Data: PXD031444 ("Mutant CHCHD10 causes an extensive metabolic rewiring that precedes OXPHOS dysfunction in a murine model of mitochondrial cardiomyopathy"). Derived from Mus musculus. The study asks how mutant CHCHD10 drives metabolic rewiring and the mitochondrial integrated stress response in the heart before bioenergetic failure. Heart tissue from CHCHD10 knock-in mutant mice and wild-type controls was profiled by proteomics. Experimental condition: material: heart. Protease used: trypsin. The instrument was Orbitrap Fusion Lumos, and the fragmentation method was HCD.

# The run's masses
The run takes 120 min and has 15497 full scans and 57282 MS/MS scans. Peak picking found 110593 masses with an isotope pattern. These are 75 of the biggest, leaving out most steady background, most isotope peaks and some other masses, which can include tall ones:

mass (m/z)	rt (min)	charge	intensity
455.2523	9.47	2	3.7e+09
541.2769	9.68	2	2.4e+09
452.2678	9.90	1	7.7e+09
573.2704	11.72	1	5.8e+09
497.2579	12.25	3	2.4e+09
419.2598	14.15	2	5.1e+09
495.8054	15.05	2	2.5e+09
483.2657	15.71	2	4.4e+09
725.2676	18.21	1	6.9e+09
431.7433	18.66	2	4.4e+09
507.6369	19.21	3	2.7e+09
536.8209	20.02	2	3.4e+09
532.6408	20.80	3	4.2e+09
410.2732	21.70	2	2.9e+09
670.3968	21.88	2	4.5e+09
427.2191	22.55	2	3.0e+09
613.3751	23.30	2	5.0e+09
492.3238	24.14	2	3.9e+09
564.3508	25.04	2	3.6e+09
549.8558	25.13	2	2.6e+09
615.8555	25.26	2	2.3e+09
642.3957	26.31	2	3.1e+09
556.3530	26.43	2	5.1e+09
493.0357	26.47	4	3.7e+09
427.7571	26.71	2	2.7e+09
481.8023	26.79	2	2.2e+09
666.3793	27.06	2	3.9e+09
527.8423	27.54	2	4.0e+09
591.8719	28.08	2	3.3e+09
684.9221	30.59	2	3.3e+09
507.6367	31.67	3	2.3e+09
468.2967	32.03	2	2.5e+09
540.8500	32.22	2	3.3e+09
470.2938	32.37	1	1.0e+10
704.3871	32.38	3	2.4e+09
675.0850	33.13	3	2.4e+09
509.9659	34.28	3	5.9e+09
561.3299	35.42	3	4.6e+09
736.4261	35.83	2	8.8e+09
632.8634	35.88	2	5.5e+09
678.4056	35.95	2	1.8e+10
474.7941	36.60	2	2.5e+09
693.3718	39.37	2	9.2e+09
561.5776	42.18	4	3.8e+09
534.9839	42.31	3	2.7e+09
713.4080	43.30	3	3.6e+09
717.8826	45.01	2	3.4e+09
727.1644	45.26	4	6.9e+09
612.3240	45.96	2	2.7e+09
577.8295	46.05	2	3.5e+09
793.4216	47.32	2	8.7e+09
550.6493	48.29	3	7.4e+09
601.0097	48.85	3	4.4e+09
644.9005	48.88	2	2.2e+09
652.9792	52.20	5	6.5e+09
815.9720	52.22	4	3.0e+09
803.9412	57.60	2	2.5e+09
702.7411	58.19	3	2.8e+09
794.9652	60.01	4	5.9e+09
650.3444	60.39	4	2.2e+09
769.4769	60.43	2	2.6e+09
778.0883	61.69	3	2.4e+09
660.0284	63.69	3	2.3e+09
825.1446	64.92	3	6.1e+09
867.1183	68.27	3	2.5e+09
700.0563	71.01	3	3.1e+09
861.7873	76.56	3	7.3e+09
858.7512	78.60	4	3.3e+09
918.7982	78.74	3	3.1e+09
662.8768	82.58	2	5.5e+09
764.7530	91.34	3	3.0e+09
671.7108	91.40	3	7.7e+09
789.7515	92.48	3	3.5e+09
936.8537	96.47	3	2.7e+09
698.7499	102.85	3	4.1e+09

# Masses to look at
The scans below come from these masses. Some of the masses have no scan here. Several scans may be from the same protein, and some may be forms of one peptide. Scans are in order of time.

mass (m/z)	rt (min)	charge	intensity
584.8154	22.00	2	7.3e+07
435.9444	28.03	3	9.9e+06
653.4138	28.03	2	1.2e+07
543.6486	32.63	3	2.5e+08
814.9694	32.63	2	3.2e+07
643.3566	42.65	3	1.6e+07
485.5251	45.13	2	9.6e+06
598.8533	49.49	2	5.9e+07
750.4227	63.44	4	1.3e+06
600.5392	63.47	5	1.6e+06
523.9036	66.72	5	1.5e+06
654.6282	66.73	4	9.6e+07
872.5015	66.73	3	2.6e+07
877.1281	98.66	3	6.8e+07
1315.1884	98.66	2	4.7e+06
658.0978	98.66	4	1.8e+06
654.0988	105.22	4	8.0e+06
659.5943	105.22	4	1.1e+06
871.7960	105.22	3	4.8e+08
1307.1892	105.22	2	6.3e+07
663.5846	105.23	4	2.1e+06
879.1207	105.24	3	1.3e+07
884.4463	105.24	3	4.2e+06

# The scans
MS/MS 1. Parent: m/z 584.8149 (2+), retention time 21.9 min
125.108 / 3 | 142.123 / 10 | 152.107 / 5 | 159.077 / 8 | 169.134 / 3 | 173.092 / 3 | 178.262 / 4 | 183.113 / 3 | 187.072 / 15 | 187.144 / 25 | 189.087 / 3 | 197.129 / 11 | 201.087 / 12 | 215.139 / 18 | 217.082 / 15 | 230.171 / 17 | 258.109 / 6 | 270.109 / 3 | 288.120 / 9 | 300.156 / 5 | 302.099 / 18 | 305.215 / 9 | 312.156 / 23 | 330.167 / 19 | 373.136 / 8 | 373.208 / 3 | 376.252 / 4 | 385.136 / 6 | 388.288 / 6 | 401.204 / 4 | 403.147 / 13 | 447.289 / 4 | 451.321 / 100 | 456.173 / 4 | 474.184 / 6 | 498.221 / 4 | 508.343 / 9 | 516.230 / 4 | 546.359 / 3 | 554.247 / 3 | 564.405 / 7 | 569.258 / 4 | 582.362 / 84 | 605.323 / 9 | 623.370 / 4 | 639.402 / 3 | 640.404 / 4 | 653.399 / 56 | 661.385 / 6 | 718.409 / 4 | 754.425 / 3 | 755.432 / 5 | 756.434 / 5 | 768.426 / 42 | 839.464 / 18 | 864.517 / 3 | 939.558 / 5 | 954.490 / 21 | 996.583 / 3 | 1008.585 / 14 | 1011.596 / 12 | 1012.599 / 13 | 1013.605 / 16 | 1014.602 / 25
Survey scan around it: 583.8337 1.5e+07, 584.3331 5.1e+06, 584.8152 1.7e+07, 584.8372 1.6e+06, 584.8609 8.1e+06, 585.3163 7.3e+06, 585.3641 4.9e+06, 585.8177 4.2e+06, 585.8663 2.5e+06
Fragment assignments: int(DA-CO) at 159.077 | int(DA) at 187.072 | a(2)+ at 187.144 | int(TD-CO) at 189.087 | b(2)-H2O+ at 197.129 | b(2)+ at 215.139 | int(TD) at 217.082 | int(ADA) at 258.109 | int(TDA-H2O) at 270.109 | int(TDA) at 288.120 | int(DAD) at 302.099 | intact tag at 305.215 | b(3)-H2O+ at 312.156 | b(3)+ at 330.167 | int(DADA) at 373.136 | a(4)+ at 373.208 | b(4)+ at 401.204 | int(TDAD) at 403.147 | y(1)+ at 451.321 | b(5)-H2O+ at 498.221 | b(5)+ at 516.230 | b(6)-H2O+ at 569.258 | y(2)+ at 582.362 | y(3)+ at 653.399 | y(4)+ at 768.426 | y(5)+ at 839.464 | y(6)+ at 954.490
Likeliest peptide: LTDADAMK(+304.21) (99%)
From: ATP synthase F(1) complex subunit alpha, mitochondrial (Atp5f1a, Q03265)

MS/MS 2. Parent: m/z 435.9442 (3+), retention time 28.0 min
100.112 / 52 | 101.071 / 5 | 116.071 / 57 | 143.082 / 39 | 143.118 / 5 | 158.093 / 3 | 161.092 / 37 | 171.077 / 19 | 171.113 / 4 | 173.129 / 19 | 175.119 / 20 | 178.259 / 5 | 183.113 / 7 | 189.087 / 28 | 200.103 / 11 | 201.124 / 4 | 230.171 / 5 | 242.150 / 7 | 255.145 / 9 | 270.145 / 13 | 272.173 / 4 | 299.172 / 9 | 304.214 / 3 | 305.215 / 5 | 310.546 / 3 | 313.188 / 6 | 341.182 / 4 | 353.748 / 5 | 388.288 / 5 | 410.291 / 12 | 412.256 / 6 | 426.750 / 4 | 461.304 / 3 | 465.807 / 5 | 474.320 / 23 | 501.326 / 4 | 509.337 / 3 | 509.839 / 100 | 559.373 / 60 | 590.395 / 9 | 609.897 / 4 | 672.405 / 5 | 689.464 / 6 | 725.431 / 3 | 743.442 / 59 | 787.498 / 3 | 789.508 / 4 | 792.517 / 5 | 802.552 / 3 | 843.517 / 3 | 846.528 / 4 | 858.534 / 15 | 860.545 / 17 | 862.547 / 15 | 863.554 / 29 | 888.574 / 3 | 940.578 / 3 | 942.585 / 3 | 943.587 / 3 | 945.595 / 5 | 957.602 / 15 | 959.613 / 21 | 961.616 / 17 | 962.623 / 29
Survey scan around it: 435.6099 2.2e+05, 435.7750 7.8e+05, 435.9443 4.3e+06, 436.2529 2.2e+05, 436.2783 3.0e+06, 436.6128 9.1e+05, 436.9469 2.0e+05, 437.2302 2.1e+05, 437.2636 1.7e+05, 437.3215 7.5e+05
Fragment assignments: immonium Q at 101.071 | y(1)-NH3+ at 158.093 | a(2)+ at 161.092 | b(2)-H2O+ at 171.077 | y(1)+ at 175.119 | b(2)+ at 189.087 | b(3)-H2O+ at 270.145 | int(VAQ) at 299.172 | y(2)++ at 304.214 | intact tag at 305.215 | int(AQL) at 313.188 | b(4)-H2O+ at 341.182 | y(3)++ at 353.748 | y(4)++ at 410.291 | int(VAQL) at 412.256 | y(5)-NH3++ at 465.807 | y(5)++ at 474.320 | y(6)-NH3++ at 501.326 | y(6)++ at 509.839 | y(7)++ at 559.373 | y(2)-NH3+ at 590.395 | y(8)++ at 609.897 | y(3)-NH3+ at 689.464 | y(4)-NH3+ at 802.552
Likeliest peptide: STVAQLVK(+304.21)R (99%)
From: ATP synthase F(1) complex subunit alpha, mitochondrial (Atp5f1a, Q03265)

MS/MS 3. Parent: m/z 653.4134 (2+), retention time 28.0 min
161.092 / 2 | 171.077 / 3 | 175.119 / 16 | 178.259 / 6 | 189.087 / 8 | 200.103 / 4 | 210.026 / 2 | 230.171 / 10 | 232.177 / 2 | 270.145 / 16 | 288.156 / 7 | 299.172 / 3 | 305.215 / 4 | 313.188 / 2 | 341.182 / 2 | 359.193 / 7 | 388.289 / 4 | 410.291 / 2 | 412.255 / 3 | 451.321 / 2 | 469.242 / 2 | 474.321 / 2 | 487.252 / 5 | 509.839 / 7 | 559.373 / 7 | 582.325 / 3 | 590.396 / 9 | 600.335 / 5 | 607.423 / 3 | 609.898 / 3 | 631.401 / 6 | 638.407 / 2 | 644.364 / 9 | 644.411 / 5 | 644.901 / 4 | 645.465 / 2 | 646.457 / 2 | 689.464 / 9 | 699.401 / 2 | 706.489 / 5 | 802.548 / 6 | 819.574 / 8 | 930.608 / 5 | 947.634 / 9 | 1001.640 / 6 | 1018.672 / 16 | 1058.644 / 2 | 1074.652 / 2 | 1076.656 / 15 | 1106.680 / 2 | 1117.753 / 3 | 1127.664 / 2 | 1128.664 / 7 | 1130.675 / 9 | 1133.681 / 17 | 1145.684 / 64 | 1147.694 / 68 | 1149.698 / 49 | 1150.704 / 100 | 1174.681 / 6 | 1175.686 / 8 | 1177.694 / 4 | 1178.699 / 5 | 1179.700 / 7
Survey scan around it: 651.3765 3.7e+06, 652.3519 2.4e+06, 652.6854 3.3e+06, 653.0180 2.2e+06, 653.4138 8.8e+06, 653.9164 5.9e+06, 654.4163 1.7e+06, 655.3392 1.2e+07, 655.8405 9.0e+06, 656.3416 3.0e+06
Same neutral mass as scan 2, at another charge and at about the same time. Shared peaks include scan 2's b(2)+, y(1)+, y(4)++, y(5)++, y(6)++, y(7)++ and y(8)++.
Fragment assignments: a(2)+ at 161.092 | b(2)-H2O+ at 171.077 | y(1)+ at 175.119 | b(2)+ at 189.087 | b(3)-H2O+ at 270.145 | b(3)+ at 288.156 | int(VAQ) at 299.172 | intact tag at 305.215 | int(AQL) at 313.188 | b(4)-H2O+ at 341.182 | b(4)+ at 359.193 | y(4)++ at 410.291 | int(VAQL) at 412.255 | b(5)-H2O+ at 469.242 | y(5)++ at 474.321 | b(5)+ at 487.252 | y(6)++ at 509.839 | y(7)++ at 559.373 | b(6)-H2O+ at 582.325 | y(2)-NH3+ at 590.396 | b(6)+ at 600.335 | y(2)+ at 607.423 | y(8)++ at 609.898 | prec-H2O++ at 644.411 | prec-NH3++ at 644.901 | int(LVK(+304.21)) at 645.465 | y(3)-NH3+ at 689.464 | b(7)+ at 699.401 | y(3)+ at 706.489 | y(4)-NH3+ at 802.548 | y(4)+ at 819.574 | y(5)-NH3+ at 930.608 | y(5)+ at 947.634 | y(6)-NH3+ at 1001.640 | y(6)+ at 1018.672
Likeliest peptide: STVAQLVK(+304.21)R (99%)
From: ATP synthase F(1) complex subunit alpha, mitochondrial (Atp5f1a, Q03265)

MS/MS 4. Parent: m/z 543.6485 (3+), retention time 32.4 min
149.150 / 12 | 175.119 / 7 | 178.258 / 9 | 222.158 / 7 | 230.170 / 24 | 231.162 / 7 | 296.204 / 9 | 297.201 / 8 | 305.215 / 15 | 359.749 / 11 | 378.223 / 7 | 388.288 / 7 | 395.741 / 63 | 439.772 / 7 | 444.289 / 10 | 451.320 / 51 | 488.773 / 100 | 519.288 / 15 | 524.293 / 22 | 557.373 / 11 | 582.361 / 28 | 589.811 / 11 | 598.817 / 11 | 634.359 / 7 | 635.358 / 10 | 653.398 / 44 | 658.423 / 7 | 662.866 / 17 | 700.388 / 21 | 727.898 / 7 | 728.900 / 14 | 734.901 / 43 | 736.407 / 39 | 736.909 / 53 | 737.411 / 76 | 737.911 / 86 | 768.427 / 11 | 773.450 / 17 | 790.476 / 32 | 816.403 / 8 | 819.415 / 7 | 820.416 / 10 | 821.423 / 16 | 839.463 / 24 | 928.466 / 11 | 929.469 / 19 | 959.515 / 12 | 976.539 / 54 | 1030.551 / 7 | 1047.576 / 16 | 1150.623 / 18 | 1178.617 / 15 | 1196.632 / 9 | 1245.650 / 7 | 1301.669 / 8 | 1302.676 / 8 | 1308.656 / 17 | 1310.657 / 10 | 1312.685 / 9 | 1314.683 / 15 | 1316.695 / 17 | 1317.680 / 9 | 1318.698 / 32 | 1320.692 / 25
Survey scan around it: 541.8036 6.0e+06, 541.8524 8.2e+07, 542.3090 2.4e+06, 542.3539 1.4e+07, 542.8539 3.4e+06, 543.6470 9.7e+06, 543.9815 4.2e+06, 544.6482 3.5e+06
Against scan 1, the neutral mass is about 460.31 Da heavier. Recurring here: scan 1's y(1)+, y(2)+, y(3)+, y(4)+ and y(5)+. Moved by the same mass: scan 1's b(3)+ to 790.476 (b(4)+ here), b(5)+ to 976.539 (b(6)+ here).
Fragment assignments: b(1)++ at 231.162 | intact tag at 305.215 | b(4)++ at 395.741 | y(1)+ at 451.320 | b(6)++ at 488.773 | b(7)++ at 524.293 | b(2)-NH3+ at 557.373 | y(2)+ at 582.361 | b(8)++ at 589.811 | y(3)+ at 653.398 | b(3)-NH3+ at 658.423 | y(4)+ at 768.427 | b(4)-NH3+ at 773.450 | b(4)+ at 790.476 | y(5)+ at 839.463 | b(6)-NH3+ at 959.515 | b(6)+ at 976.539 | b(7)-NH3+ at 1030.551 | b(7)+ at 1047.576 | a(8)+ at 1150.623 | b(8)+ at 1178.617
Likeliest peptide: (+304.21)-RLTDADAMK(+304.21) (99%)
From: ATP synthase F(1) complex subunit alpha, mitochondrial (Atp5f1a, Q03265)

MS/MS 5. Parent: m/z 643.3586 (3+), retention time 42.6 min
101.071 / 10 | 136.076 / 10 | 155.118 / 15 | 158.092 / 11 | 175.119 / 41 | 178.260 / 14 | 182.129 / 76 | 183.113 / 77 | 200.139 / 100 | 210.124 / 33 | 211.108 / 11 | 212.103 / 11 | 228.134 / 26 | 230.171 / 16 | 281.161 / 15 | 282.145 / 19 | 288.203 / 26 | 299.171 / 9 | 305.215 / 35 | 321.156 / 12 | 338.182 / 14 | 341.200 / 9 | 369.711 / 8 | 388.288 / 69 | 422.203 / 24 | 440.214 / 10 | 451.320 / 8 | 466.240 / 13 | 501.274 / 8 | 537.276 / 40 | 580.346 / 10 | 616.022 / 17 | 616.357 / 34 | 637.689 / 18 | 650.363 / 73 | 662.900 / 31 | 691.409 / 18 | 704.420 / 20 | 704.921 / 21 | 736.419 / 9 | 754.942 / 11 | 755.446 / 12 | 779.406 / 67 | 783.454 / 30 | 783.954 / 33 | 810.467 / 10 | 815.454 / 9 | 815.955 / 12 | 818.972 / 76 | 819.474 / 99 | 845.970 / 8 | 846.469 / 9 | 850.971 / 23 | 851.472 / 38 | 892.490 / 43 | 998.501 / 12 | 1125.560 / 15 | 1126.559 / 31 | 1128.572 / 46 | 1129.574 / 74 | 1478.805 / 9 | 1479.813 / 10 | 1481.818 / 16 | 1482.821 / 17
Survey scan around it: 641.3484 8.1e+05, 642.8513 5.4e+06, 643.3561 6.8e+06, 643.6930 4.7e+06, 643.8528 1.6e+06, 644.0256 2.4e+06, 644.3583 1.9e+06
Fragment assignments: a(1)+ at 101.071 | immonium Y at 136.076 | y(1)-NH3+ at 158.092 | y(1)+ at 175.119 | a(2)+ at 200.139 | b(2)-H2O+ at 210.124 | b(2)-NH3+ at 211.108 | b(2)+ at 228.134 | b(3)-H2O+ at 281.161 | b(3)-NH3+ at 282.145 | b(3)+ at 299.171 | intact tag at 305.215 | y(2)-NH3+ at 321.156 | y(2)+ at 338.182 | b(5)-NH3+ at 440.214 | y(3)+ at 466.240 | y(4)+ at 537.276 | prec-NH3+++ at 637.689 | y(5)+ at 650.363 | y(8)++ at 662.900 | y(9)-CH4SO++ at 704.420 | y(9)-CH4SO++ iso1 at 704.921 | y(9)++ at 736.419 | y(6)+ at 779.406 | y(11)-CH4SO++ at 783.454 | y(11)-CH4SO++ iso1 at 783.954 | y(11)++ at 815.454 | y(11)++ iso1 at 815.955 | y(12)-CH4SO++ at 818.972 | y(12)-CH4SO++ iso1 at 819.474 | y(12)++ at 850.971 | y(12)++ iso1 at 851.472 | y(7)+ at 892.490
Likeliest peptide: QVAGTM(+15.99)K(+304.21)LELAQYR (99%)
From: ATP synthase F(1) complex subunit alpha, mitochondrial (Atp5f1a, Q03265)

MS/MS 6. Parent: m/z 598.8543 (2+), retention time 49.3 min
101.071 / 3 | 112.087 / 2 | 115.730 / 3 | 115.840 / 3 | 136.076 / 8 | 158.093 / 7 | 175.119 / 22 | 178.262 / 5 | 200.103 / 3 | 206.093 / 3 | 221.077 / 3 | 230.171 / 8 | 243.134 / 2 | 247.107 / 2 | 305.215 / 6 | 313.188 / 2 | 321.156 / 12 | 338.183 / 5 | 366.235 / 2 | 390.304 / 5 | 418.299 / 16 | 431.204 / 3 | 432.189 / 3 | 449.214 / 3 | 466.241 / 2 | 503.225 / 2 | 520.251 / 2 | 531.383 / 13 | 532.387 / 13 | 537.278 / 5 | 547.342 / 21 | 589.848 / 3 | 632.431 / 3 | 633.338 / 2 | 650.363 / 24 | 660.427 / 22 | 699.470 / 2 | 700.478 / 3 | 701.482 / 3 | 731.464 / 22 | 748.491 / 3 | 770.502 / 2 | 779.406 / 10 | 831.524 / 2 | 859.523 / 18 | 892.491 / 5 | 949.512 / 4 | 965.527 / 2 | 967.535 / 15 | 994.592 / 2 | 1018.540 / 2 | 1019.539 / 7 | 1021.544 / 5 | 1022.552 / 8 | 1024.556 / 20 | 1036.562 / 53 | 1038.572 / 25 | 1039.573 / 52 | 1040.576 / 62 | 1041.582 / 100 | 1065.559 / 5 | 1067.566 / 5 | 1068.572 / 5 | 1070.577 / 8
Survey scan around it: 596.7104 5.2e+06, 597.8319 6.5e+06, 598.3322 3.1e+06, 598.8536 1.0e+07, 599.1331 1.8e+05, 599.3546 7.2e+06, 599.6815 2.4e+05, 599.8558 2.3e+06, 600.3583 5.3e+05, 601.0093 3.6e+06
Compared with scan 5, the neutral mass is about 731.36 Da lighter. Shared peaks include that scan's y(1)+, y(2)+, y(3)+, y(4)+, y(5)+ and y(6)+.
Fragment assignments: immonium Q at 101.071 | immonium R-NH3 at 112.087 | immonium Y at 136.076 | y(1)-NH3+ at 158.093 | y(1)+ at 175.119 | intact tag at 305.215 | int(LAQ) at 313.188 | y(2)-NH3+ at 321.156 | y(2)+ at 338.183 | a(1)+ at 390.304 | b(1)+ at 418.299 | y(3)-NH3+ at 449.214 | y(3)+ at 466.241 | y(4)-NH3+ at 520.251 | y(4)+ at 537.278 | b(2)+ at 547.342 | prec-H2O++ at 589.848 | a(3)+ at 632.431 | y(5)-NH3+ at 633.338 | y(5)+ at 650.363 | b(3)+ at 660.427 | b(4)+ at 731.464 | y(6)+ at 779.406 | a(5)+ at 831.524 | b(5)+ at 859.523
Likeliest peptide: (+304.21)-LELAQYR (99%)
From: ATP synthase F(1) complex subunit alpha, mitochondrial (Atp5f1a, Q03265)

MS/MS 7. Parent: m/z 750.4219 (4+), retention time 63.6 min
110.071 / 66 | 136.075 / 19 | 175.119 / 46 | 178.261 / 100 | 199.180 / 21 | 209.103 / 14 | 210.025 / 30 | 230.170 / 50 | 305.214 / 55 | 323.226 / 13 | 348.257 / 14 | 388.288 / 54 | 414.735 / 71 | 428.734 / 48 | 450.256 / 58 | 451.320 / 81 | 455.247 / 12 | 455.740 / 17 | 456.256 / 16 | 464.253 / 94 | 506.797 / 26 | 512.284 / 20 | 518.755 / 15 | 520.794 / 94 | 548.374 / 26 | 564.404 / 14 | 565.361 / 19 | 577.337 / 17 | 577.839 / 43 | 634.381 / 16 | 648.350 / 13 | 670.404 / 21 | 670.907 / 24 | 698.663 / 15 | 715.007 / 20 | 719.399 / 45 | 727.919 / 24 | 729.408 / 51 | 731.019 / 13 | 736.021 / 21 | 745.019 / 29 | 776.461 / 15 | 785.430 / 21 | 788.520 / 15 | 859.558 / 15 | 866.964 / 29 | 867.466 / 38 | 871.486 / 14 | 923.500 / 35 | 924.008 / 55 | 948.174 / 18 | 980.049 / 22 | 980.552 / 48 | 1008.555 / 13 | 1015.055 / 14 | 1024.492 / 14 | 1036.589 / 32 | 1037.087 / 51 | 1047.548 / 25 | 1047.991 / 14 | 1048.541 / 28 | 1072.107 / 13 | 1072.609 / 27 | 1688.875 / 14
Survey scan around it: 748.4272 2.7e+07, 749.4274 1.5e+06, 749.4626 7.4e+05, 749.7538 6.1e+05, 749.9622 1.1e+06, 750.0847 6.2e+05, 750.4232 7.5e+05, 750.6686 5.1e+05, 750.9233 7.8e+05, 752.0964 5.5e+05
Fragment assignments: immonium H at 110.071 | immonium Y at 136.075 | y(1)+ at 175.119 | intact tag at 305.214 | b(5)++ at 428.734 | b(6)-H2O++ at 455.247 | b(6)-NH3++ at 455.740 | b(6)++ at 464.253 | b(7)-NH3++ at 512.284 | b(7)++ at 520.794 | b(8)++ at 577.337 | y(9)++ at 670.404 | y(9)++ iso1 at 670.907 | b(4)+ at 719.399 | y(10)++ at 727.919 | y(11)++ at 785.430 | y(12)++ at 866.964 | y(12)++ iso1 at 867.466 | y(13)++ at 923.500 | y(13)++ iso1 at 924.008 | y(14)++ at 980.049 | y(14)++ iso1 at 980.552 | y(15)++ at 1036.589 | y(15)++ iso1 at 1037.087 | y(16)++ at 1072.107 | y(16)++ iso1 at 1072.609
Likeliest peptide: DNGK(+304.21)HALIIYDDLSK(+304.21)QAVAYR (99%)
From: ATP synthase F(1) complex subunit alpha, mitochondrial (Atp5f1a, Q03265)

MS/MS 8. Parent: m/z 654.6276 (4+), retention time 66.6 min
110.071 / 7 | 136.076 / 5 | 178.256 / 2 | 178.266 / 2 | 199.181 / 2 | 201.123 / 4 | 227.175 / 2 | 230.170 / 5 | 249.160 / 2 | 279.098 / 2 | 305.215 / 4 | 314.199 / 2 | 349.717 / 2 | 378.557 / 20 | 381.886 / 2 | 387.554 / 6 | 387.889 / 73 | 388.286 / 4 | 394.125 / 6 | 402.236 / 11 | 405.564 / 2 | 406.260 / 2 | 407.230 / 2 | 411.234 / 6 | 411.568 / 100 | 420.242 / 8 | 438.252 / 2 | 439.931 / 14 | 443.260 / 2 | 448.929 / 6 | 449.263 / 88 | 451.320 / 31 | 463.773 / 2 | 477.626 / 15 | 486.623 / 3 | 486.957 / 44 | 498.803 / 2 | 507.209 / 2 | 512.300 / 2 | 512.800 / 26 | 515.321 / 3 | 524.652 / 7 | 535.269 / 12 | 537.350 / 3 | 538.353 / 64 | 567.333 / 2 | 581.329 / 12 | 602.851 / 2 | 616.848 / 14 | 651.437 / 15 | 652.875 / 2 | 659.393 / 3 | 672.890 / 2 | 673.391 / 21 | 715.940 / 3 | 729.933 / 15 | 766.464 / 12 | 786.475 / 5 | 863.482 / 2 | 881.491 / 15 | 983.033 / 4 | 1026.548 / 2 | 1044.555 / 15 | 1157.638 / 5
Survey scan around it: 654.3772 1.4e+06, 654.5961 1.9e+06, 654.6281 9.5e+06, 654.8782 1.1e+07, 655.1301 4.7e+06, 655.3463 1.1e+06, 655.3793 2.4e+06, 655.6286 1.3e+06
Fragment assignments: immonium H at 110.071 | immonium Y at 136.076 | int(LI-CO) at 199.181 | int(LS) at 201.123 | int(LI) at 227.175 | int(YD) at 279.098 | intact tag at 305.215 | b(5)+++ at 387.889 | int(YDD) at 394.125 | b(6)+++ at 411.568 | b(1)+ at 420.242 | b(7)+++ at 449.263 | y(1)+ at 451.320 | b(8)+++ at 486.957 | int(IYDD) at 507.209 | b(4)++ at 512.800 | b(9)+++ at 524.652 | b(2)+ at 535.269 | y(2)+ at 538.353 | b(5)++ at 581.329 | b(6)++ at 616.848 | y(3)+ at 651.437 | b(7)++ at 673.391 | b(8)++ at 729.933 | y(4)+ at 766.464 | b(9)++ at 786.475 | y(5)-H2O+ at 863.482 | y(5)+ at 881.491 | b(12)++ at 983.033 | y(6)-H2O+ at 1026.548 | y(6)+ at 1044.555 | y(7)+ at 1157.638
Likeliest peptide: (+304.21)-DN(+0.98)GK(+304.21)HALIIYDDLSK(+304.21) (99%)
From: ATP synthase F(1) complex subunit alpha, mitochondrial (Atp5f1a, Q03265)

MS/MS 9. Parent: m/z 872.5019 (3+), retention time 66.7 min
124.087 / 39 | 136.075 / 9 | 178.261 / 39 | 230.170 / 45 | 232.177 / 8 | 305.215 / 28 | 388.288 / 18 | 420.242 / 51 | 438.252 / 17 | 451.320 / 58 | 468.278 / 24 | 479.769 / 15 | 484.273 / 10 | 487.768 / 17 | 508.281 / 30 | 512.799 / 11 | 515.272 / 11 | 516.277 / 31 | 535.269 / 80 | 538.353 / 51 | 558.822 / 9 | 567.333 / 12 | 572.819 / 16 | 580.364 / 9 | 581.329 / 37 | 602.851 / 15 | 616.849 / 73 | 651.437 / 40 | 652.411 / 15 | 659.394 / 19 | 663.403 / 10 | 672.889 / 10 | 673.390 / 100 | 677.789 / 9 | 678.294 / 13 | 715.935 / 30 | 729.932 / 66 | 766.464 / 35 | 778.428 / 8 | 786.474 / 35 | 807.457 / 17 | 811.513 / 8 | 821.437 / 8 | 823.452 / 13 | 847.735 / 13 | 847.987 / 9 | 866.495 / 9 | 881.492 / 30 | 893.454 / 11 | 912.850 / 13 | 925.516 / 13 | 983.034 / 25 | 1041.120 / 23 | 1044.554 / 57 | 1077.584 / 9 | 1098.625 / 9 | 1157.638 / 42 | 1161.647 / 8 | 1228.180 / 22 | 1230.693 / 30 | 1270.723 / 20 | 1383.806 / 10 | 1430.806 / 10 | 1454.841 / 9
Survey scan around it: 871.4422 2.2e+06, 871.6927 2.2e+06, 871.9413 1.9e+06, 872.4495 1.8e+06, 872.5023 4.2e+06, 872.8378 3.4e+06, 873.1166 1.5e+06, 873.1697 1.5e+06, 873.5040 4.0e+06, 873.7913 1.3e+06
The same neutral mass as scan 8, at another charge and at about the same time. Shared peaks include that scan's b(12)++, y(1)+, y(2)+, y(3)+, y(4)+, y(5)+, y(6)+ and y(7)+.
Fragment assignments: immonium Y at 136.075 | intact tag at 305.215 | b(1)+ at 420.242 | y(1)+ at 451.320 | b(4)++ at 512.799 | b(2)+ at 535.269 | y(2)+ at 538.353 | b(5)-NH3++ at 572.819 | b(5)++ at 581.329 | b(6)++ at 616.849 | y(3)+ at 651.437 | b(7)++ at 673.390 | b(8)++ at 729.932 | y(4)+ at 766.464 | b(9)++ at 786.474 | prec-H2O+++ at 866.495 | y(5)+ at 881.492 | b(11)++ at 925.516 | b(12)++ at 983.034 | y(13)++ at 1041.120 | y(6)+ at 1044.554 | y(14)++ at 1098.625 | y(7)+ at 1157.638 | b(5)+ at 1161.647 | y(8)+ at 1270.723 | y(9)+ at 1383.806 | y(10)+ at 1454.841
Likeliest peptide: (+304.21)-DN(+0.98)GK(+304.21)HALIIYDDLSK(+304.21) (99%)
From: ATP synthase F(1) complex subunit alpha, mitochondrial (Atp5f1a, Q03265)

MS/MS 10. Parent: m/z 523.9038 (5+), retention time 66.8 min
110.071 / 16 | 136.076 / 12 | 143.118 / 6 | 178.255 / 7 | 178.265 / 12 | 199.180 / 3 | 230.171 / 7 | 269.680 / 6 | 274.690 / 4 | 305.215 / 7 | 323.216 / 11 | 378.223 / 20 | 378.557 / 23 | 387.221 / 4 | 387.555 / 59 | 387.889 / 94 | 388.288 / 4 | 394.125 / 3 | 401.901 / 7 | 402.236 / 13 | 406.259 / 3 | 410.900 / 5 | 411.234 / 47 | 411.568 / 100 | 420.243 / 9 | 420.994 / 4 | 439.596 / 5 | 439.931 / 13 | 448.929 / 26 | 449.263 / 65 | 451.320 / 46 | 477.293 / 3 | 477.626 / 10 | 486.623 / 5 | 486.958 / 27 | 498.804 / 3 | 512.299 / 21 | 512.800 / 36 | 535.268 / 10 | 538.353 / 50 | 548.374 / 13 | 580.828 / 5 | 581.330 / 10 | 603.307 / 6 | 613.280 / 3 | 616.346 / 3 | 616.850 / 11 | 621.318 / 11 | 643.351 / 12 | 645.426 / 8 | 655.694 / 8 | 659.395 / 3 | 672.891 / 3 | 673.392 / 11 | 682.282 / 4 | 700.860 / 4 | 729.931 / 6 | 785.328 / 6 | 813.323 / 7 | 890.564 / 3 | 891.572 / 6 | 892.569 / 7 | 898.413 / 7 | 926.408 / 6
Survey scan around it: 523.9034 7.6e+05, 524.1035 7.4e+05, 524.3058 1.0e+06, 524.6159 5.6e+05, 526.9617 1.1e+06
Same neutral mass as scan 9, in a different charge state and at about the same time. The peaks in common include that scan's b(2)+, b(4)++, b(5)++, b(6)++, b(7)++, b(8)++, y(1)+ and y(2)+.
Fragment assignments: immonium H at 110.071 | immonium Y at 136.076 | y(2)++ at 269.680 | intact tag at 305.215 | b(5)+++ at 387.889 | int(YDD) at 394.125 | b(6)+++ at 411.568 | b(1)+ at 420.243 | b(7)+++ at 449.263 | y(1)+ at 451.320 | b(8)+++ at 486.958 | b(4)++ at 512.800 | b(2)+ at 535.268 | y(2)+ at 538.353 | b(5)++ at 581.330 | b(6)++ at 616.850 | b(12)+++ at 655.694 | b(7)++ at 673.392 | b(8)++ at 729.931
Likeliest peptide: (+304.21)-DN(+0.98)GK(+304.21)HALIIYDDLSK(+304.21) (99%)
From: ATP synthase F(1) complex subunit alpha, mitochondrial (Atp5f1a, Q03265)

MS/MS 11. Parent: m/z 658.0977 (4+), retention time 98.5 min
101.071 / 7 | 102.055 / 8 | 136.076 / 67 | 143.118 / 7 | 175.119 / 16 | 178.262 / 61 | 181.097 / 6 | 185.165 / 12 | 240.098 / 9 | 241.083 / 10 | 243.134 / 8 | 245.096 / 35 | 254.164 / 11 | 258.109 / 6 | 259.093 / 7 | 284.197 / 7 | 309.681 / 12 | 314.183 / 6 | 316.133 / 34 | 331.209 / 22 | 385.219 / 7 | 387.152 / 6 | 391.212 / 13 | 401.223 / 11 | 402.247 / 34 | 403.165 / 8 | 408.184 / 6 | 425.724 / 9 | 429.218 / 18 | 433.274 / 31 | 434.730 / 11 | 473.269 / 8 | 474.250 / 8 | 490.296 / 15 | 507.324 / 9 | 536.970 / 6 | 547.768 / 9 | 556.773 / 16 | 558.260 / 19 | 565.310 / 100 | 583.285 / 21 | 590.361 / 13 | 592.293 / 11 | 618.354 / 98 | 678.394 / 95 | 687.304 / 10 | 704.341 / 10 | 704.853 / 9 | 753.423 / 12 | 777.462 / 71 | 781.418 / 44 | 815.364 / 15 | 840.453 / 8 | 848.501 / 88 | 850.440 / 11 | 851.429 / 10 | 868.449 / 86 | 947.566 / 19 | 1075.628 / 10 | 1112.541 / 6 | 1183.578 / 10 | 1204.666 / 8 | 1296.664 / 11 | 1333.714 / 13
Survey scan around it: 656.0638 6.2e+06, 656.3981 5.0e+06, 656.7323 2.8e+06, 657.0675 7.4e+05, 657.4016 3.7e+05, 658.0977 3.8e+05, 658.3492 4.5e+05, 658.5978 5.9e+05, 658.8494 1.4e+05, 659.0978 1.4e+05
Fragment assignments: immonium Q at 101.071 | immonium E at 102.055 | immonium Y at 136.076 | y(1)+ at 175.119 | int(EQ-H2O) at 240.098 | int(EE-H2O) at 241.083 | int(IE) at 243.134 | int(PM(+15.99)) at 245.096 | int(EQ) at 258.109 | int(EE) at 259.093 | int(AVI) at 284.197 | y(3)-NH3+ at 314.183 | int(PM(+15.99)A) at 316.133 | y(3)+ at 331.209 | y(4)-NH3+ at 385.219 | int(EEQ) at 387.152 | y(4)+ at 402.247 | int(SPM(+15.99)A) at 403.165 | int(PM(+15.99)AI) at 429.218 | b(1)+ at 433.274 | b(2)-NH3+ at 473.269 | b(2)+ at 490.296 | int(PM(+15.99)AIE) at 558.260 | y(5)+ at 565.310 | a(3)+ at 590.361 | b(3)+ at 618.354 | y(6)+ at 678.394 | int(PM(+15.99)AIEE) at 687.304 | a(4)+ at 753.423 | y(7)+ at 777.462 | b(4)+ at 781.418 | a(5)+ at 840.453 | y(8)+ at 848.501 | b(5)-H2O+ at 850.440 | b(5)-NH3+ at 851.429 | b(5)+ at 868.449 | y(9)+ at 947.566 | y(10)+ at 1075.628 | b(7)+ at 1112.541 | b(8)+ at 1183.578 | y(11)+ at 1204.666 | b(9)+ at 1296.664 | y(12)+ at 1333.714
Likeliest peptide: (+304.21)-QGQYSPM(+15.99)AIEEQVAVIYAGVR (99%)
From: ATP synthase F(1) complex subunit alpha, mitochondrial (Atp5f1a, Q03265)

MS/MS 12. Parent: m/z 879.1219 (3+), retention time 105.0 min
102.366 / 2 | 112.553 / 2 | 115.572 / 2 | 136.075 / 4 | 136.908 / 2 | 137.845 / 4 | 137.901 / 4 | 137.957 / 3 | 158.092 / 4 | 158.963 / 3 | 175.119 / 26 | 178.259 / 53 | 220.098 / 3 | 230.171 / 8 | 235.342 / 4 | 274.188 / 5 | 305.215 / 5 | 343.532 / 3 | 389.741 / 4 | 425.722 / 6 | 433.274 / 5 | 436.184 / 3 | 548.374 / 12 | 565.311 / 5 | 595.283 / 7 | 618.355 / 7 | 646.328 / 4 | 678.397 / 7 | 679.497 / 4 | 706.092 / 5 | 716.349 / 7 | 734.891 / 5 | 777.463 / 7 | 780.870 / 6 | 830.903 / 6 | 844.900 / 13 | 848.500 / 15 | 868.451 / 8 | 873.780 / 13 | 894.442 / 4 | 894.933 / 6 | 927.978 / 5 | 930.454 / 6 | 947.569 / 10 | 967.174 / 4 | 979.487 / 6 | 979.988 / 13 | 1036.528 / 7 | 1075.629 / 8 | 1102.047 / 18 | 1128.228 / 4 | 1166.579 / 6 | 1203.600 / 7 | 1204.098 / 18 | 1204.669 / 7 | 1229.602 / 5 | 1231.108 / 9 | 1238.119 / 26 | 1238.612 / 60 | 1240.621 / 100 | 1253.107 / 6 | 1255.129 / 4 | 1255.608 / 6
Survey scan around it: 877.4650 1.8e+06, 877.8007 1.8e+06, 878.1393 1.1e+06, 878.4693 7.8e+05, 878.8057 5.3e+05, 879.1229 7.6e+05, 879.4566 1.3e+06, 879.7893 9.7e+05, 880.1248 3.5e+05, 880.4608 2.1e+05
Against scan 11, the neutral mass is about 5.98 Da heavier. Recurring here: that scan's y(1)+, y(5)+, y(6)+, y(7)+, y(8)+, y(9)+, y(10)+ and y(11)+.
Fragment assignments: immonium Y at 136.075 | y(1)-NH3+ at 158.092 | y(1)+ at 175.119 | y(2)+ at 274.188 | intact tag at 305.215 | b(1)+ at 433.274 | int(GQYS) at 436.184 | y(5)+ at 565.311 | b(3)+ at 618.355 | y(6)+ at 678.397 | y(13)++ at 734.891 | y(7)+ at 777.463 | y(8)+ at 848.500 | b(5)+ at 868.451 | y(17)++ at 927.978 | y(9)+ at 947.569 | y(10)+ at 1075.629 | y(20)++ at 1102.047 | y(11)+ at 1204.669
Likeliest peptide: (+304.21)-QGQYSPMAIEEQVAVIYAGVR and a sodium ion in place of a proton (+21.982 Da), position not fixed by the fragments (90%)
From: ATP synthase F(1) complex subunit alpha, mitochondrial (Atp5f1a, Q03265)

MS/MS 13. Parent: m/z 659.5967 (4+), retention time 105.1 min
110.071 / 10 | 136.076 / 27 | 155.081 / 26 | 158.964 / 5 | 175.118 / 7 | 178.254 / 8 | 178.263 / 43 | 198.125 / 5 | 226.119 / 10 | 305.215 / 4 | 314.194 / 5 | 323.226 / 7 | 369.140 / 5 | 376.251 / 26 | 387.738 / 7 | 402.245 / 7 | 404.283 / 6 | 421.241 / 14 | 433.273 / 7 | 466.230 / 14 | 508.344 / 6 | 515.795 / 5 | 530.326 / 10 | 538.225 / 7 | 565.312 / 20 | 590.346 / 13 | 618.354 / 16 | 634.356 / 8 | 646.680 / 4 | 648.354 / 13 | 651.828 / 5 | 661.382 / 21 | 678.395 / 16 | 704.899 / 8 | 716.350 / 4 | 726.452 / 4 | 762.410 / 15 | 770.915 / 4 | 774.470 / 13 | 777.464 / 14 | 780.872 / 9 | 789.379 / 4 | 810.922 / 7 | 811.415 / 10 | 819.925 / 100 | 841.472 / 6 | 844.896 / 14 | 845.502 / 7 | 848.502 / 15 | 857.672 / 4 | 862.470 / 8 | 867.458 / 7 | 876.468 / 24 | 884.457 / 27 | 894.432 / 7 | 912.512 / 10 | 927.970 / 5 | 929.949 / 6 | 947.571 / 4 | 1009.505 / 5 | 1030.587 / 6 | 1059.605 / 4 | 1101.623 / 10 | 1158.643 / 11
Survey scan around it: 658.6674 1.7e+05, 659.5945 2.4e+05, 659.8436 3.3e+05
The same neutral mass as scan 12, in a different charge state and at about the same time. A modification may sit on another residue here, which would move the fragments between the two sites. The peaks in common include that scan's b(3)+, y(1)+, y(5)+, y(6)+, y(7)+, y(8)+, y(9)+ and y(17)++.
Fragment assignments: immonium Y at 136.076 | y(1)+ at 175.118 | intact tag at 305.215 | y(4)+ at 402.245 | b(1)+ at 433.273 | y(5)+ at 565.312 | b(3)+ at 618.354 | y(6)+ at 678.395 | y(7)+ at 777.464 | y(8)+ at 848.502 | y(16)++ at 884.457 | y(17)++ at 927.970 | y(9)+ at 947.571 | y(18)++ at 1009.505
Likeliest peptide: (+304.21)-QGQYSPMAIEEQVAVIYAGVR with a sodium ion in place of a proton (+21.982 Da) (unlocalised) (90%)
From: ATP synthase F(1) complex subunit alpha, mitochondrial (Atp5f1a, Q03265)

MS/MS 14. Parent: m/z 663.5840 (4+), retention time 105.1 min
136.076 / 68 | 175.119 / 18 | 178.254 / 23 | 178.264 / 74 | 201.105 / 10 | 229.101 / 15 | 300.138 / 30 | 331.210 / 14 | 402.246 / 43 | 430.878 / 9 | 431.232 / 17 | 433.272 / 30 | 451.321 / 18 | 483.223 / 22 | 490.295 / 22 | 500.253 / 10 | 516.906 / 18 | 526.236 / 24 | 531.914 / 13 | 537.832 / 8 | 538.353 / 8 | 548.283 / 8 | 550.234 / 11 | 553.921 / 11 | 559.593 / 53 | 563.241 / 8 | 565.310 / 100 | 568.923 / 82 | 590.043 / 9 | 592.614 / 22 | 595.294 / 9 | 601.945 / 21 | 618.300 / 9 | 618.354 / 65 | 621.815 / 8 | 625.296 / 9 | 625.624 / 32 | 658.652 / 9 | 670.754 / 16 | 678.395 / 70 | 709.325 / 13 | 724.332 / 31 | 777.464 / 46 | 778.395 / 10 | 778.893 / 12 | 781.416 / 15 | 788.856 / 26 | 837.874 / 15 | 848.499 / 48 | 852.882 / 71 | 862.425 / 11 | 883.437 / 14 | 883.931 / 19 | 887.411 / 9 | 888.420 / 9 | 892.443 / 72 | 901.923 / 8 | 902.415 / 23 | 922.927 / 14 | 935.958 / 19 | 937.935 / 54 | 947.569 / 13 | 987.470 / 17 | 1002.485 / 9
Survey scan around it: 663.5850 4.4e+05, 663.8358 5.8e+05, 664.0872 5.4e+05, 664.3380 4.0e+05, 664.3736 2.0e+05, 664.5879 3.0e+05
Compared with scan 13, this peptide measures about 15.95 Da heavier. Recurring here: scan 13's b(3)+, y(1)+, y(4)+, y(5)+, y(6)+, y(7)+, y(8)+ and y(9)+. Shifted by that mass, divided by the ion's charge: scan 13's y(16)++ to 892.443, y(17)++ to 935.958.
Fragment assignments: immonium Y at 136.076 | y(1)+ at 175.119 | int(PM-CO) at 201.105 | int(PM) at 229.101 | int(PMA) at 300.138 | y(3)+ at 331.210 | y(4)+ at 402.246 | b(1)+ at 433.272 | b(2)+ at 490.295 | y(5)-NH3+ at 548.283 | y(5)+ at 565.310 | b(3)+ at 618.354 | y(11)++ at 621.815 | y(6)+ at 678.395 | y(7)+ at 777.464 | y(14)++ at 778.395 | y(14)++ iso1 at 778.893 | b(4)+ at 781.416 | y(8)+ at 848.499 | y(16)-H2O++ at 883.437 | y(16)-NH3++ at 883.931 | y(16)++ at 892.443 | y(17)++ at 935.958 | y(9)+ at 947.569
Likeliest peptide: (+304.21)-QGQYSPMAIEEQVAVIYAGVR with a calcium ion in place of two protons (+37.947 Da); the site is not settled (90%)
From: ATP synthase F(1) complex subunit alpha, mitochondrial (Atp5f1a, Q03265)

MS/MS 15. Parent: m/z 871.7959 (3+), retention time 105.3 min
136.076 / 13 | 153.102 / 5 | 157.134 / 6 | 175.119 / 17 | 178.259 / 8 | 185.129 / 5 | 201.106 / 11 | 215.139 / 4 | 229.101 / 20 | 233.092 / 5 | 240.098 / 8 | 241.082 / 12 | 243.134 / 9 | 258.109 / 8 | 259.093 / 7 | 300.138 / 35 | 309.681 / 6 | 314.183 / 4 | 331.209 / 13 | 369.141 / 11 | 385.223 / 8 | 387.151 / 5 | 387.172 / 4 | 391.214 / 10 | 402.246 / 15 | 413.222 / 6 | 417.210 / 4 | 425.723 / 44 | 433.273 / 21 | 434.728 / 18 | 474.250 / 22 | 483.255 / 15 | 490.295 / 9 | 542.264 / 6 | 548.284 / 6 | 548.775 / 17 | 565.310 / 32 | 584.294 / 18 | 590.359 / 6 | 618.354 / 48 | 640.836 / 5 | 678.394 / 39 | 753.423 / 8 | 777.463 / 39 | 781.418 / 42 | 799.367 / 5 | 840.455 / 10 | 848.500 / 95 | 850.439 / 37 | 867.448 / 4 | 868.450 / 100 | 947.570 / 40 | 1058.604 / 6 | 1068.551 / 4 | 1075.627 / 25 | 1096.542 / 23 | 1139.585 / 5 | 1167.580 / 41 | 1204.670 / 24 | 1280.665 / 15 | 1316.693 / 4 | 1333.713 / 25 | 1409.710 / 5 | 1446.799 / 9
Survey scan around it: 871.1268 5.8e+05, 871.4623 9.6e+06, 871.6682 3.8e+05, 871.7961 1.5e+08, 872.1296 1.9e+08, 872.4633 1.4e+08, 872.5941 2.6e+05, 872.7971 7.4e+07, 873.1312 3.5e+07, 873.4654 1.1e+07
Relative to scan 11, the neutral mass is about 16.00 Da lighter. Recurring here: that scan's y(5)+, y(6)+, y(7)+, y(8)+, y(9)+, y(10)+, y(11)+ and y(12)+. Shifted by that mass: scan 11's b(7)+ to 1096.542, b(8)+ to 1167.580, b(9)+ to 1280.665.
Fragment assignments: immonium Y at 136.076 | int(AI-CO) at 157.134 | y(1)+ at 175.119 | int(AI) at 185.129 | int(PM-CO) at 201.106 | int(IE-CO) at 215.139 | int(PM) at 229.101 | int(EQ-H2O) at 240.098 | int(EE-H2O) at 241.082 | int(IE) at 243.134 | int(EQ) at 258.109 | int(EE) at 259.093 | int(PMA) at 300.138 | y(3)-NH3+ at 314.183 | y(3)+ at 331.209 | int(EEQ-H2O) at 369.141 | y(4)-NH3+ at 385.223 | int(EEQ) at 387.151 | int(SPMA) at 387.172 | y(4)+ at 402.246 | int(PMAI) at 413.222 | b(1)+ at 433.273 | b(2)+ at 490.295 | int(PMAIE) at 542.264 | y(5)-NH3+ at 548.284 | y(5)+ at 565.310 | a(3)+ at 590.359 | b(3)+ at 618.354 | y(6)+ at 678.394 | a(4)+ at 753.423 | y(7)+ at 777.463 | b(4)+ at 781.418 | a(5)+ at 840.455 | y(8)+ at 848.500 | b(5)-H2O+ at 850.439 | b(5)+ at 868.450 | y(9)+ at 947.570 | y(10)-NH3+ at 1058.604 | a(7)+ at 1068.551 | y(10)+ at 1075.627 | b(7)+ at 1096.542 | a(8)+ at 1139.585 | b(8)+ at 1167.580 | y(11)+ at 1204.670 | b(9)+ at 1280.665 | y(12)-NH3+ at 1316.693 | y(12)+ at 1333.713 | b(10)+ at 1409.710 | y(13)+ at 1446.799
Likeliest peptide: (+304.21)-QGQYSPMAIEEQVAVIYAGVR (99%)
From: ATP synthase F(1) complex subunit alpha, mitochondrial (Atp5f1a, Q03265)

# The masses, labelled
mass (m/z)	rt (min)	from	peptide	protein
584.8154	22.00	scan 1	LTDADAMK(+304.21)	Atp5f1a
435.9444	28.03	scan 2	STVAQLVK(+304.21)R	Atp5f1a
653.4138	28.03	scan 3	STVAQLVK(+304.21)R	Atp5f1a
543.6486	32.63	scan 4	(+304.21)-RLTDADAMK(+304.21)	Atp5f1a
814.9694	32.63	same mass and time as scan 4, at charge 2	(+304.21)-RLTDADAMK(+304.21)	Atp5f1a
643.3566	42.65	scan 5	QVAGTM(+15.99)K(+304.21)LELAQYR	Atp5f1a
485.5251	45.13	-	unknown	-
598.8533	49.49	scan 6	(+304.21)-LELAQYR	Atp5f1a
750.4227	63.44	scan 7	DNGK(+304.21)HALIIYDDLSK(+304.21)QAVAYR	Atp5f1a
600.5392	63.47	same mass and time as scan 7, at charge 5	DNGK(+304.21)HALIIYDDLSK(+304.21)QAVAYR	Atp5f1a
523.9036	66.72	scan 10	(+304.21)-DN(+0.98)GK(+304.21)HALIIYDDLSK(+304.21)	Atp5f1a
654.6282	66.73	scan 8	(+304.21)-DN(+0.98)GK(+304.21)HALIIYDDLSK(+304.21)	Atp5f1a
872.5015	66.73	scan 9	(+304.21)-DN(+0.98)GK(+304.21)HALIIYDDLSK(+304.21)	Atp5f1a
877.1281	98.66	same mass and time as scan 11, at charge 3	(+304.21)-QGQYSPM(+15.99)AIEEQVAVIYAGVR	Atp5f1a
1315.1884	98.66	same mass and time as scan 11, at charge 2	(+304.21)-QGQYSPM(+15.99)AIEEQVAVIYAGVR	Atp5f1a
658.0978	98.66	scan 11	(+304.21)-QGQYSPM(+15.99)AIEEQVAVIYAGVR	Atp5f1a
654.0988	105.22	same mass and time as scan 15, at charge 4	(+304.21)-QGQYSPMAIEEQVAVIYAGVR	Atp5f1a
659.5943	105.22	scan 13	(+304.21)-QGQYSPMAIEEQVAVIYAGVR and a sodium ion in place of a proton (+21.982 Da), position not fixed by the fragments	Atp5f1a
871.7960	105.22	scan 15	(+304.21)-QGQYSPMAIEEQVAVIYAGVR	Atp5f1a
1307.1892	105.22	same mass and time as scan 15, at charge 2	(+304.21)-QGQYSPMAIEEQVAVIYAGVR	Atp5f1a
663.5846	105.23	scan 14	(+304.21)-QGQYSPMAIEEQVAVIYAGVR with a calcium ion in place of two protons (+37.947 Da) (unlocalised)	Atp5f1a
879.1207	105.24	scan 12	(+304.21)-QGQYSPMAIEEQVAVIYAGVR and a sodium ion in place of a proton (+21.982 Da), position not fixed by the fragments	Atp5f1a
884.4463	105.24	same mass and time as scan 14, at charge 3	(+304.21)-QGQYSPMAIEEQVAVIYAGVR with a calcium ion in place of two protons (+37.947 Da); the site is not settled	Atp5f1a

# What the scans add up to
- Scans 1, 2, 3, 4, 5, 6, 7, 8, 9, 10, 11, 12, 13, 14 and 15: 8 peptides of ATP synthase F(1) complex subunit alpha, mitochondrial (Atp5f1a, Q03265). These scans cover residues 254-270, 302-322, 428-441 and 473-493 of its 553 residues.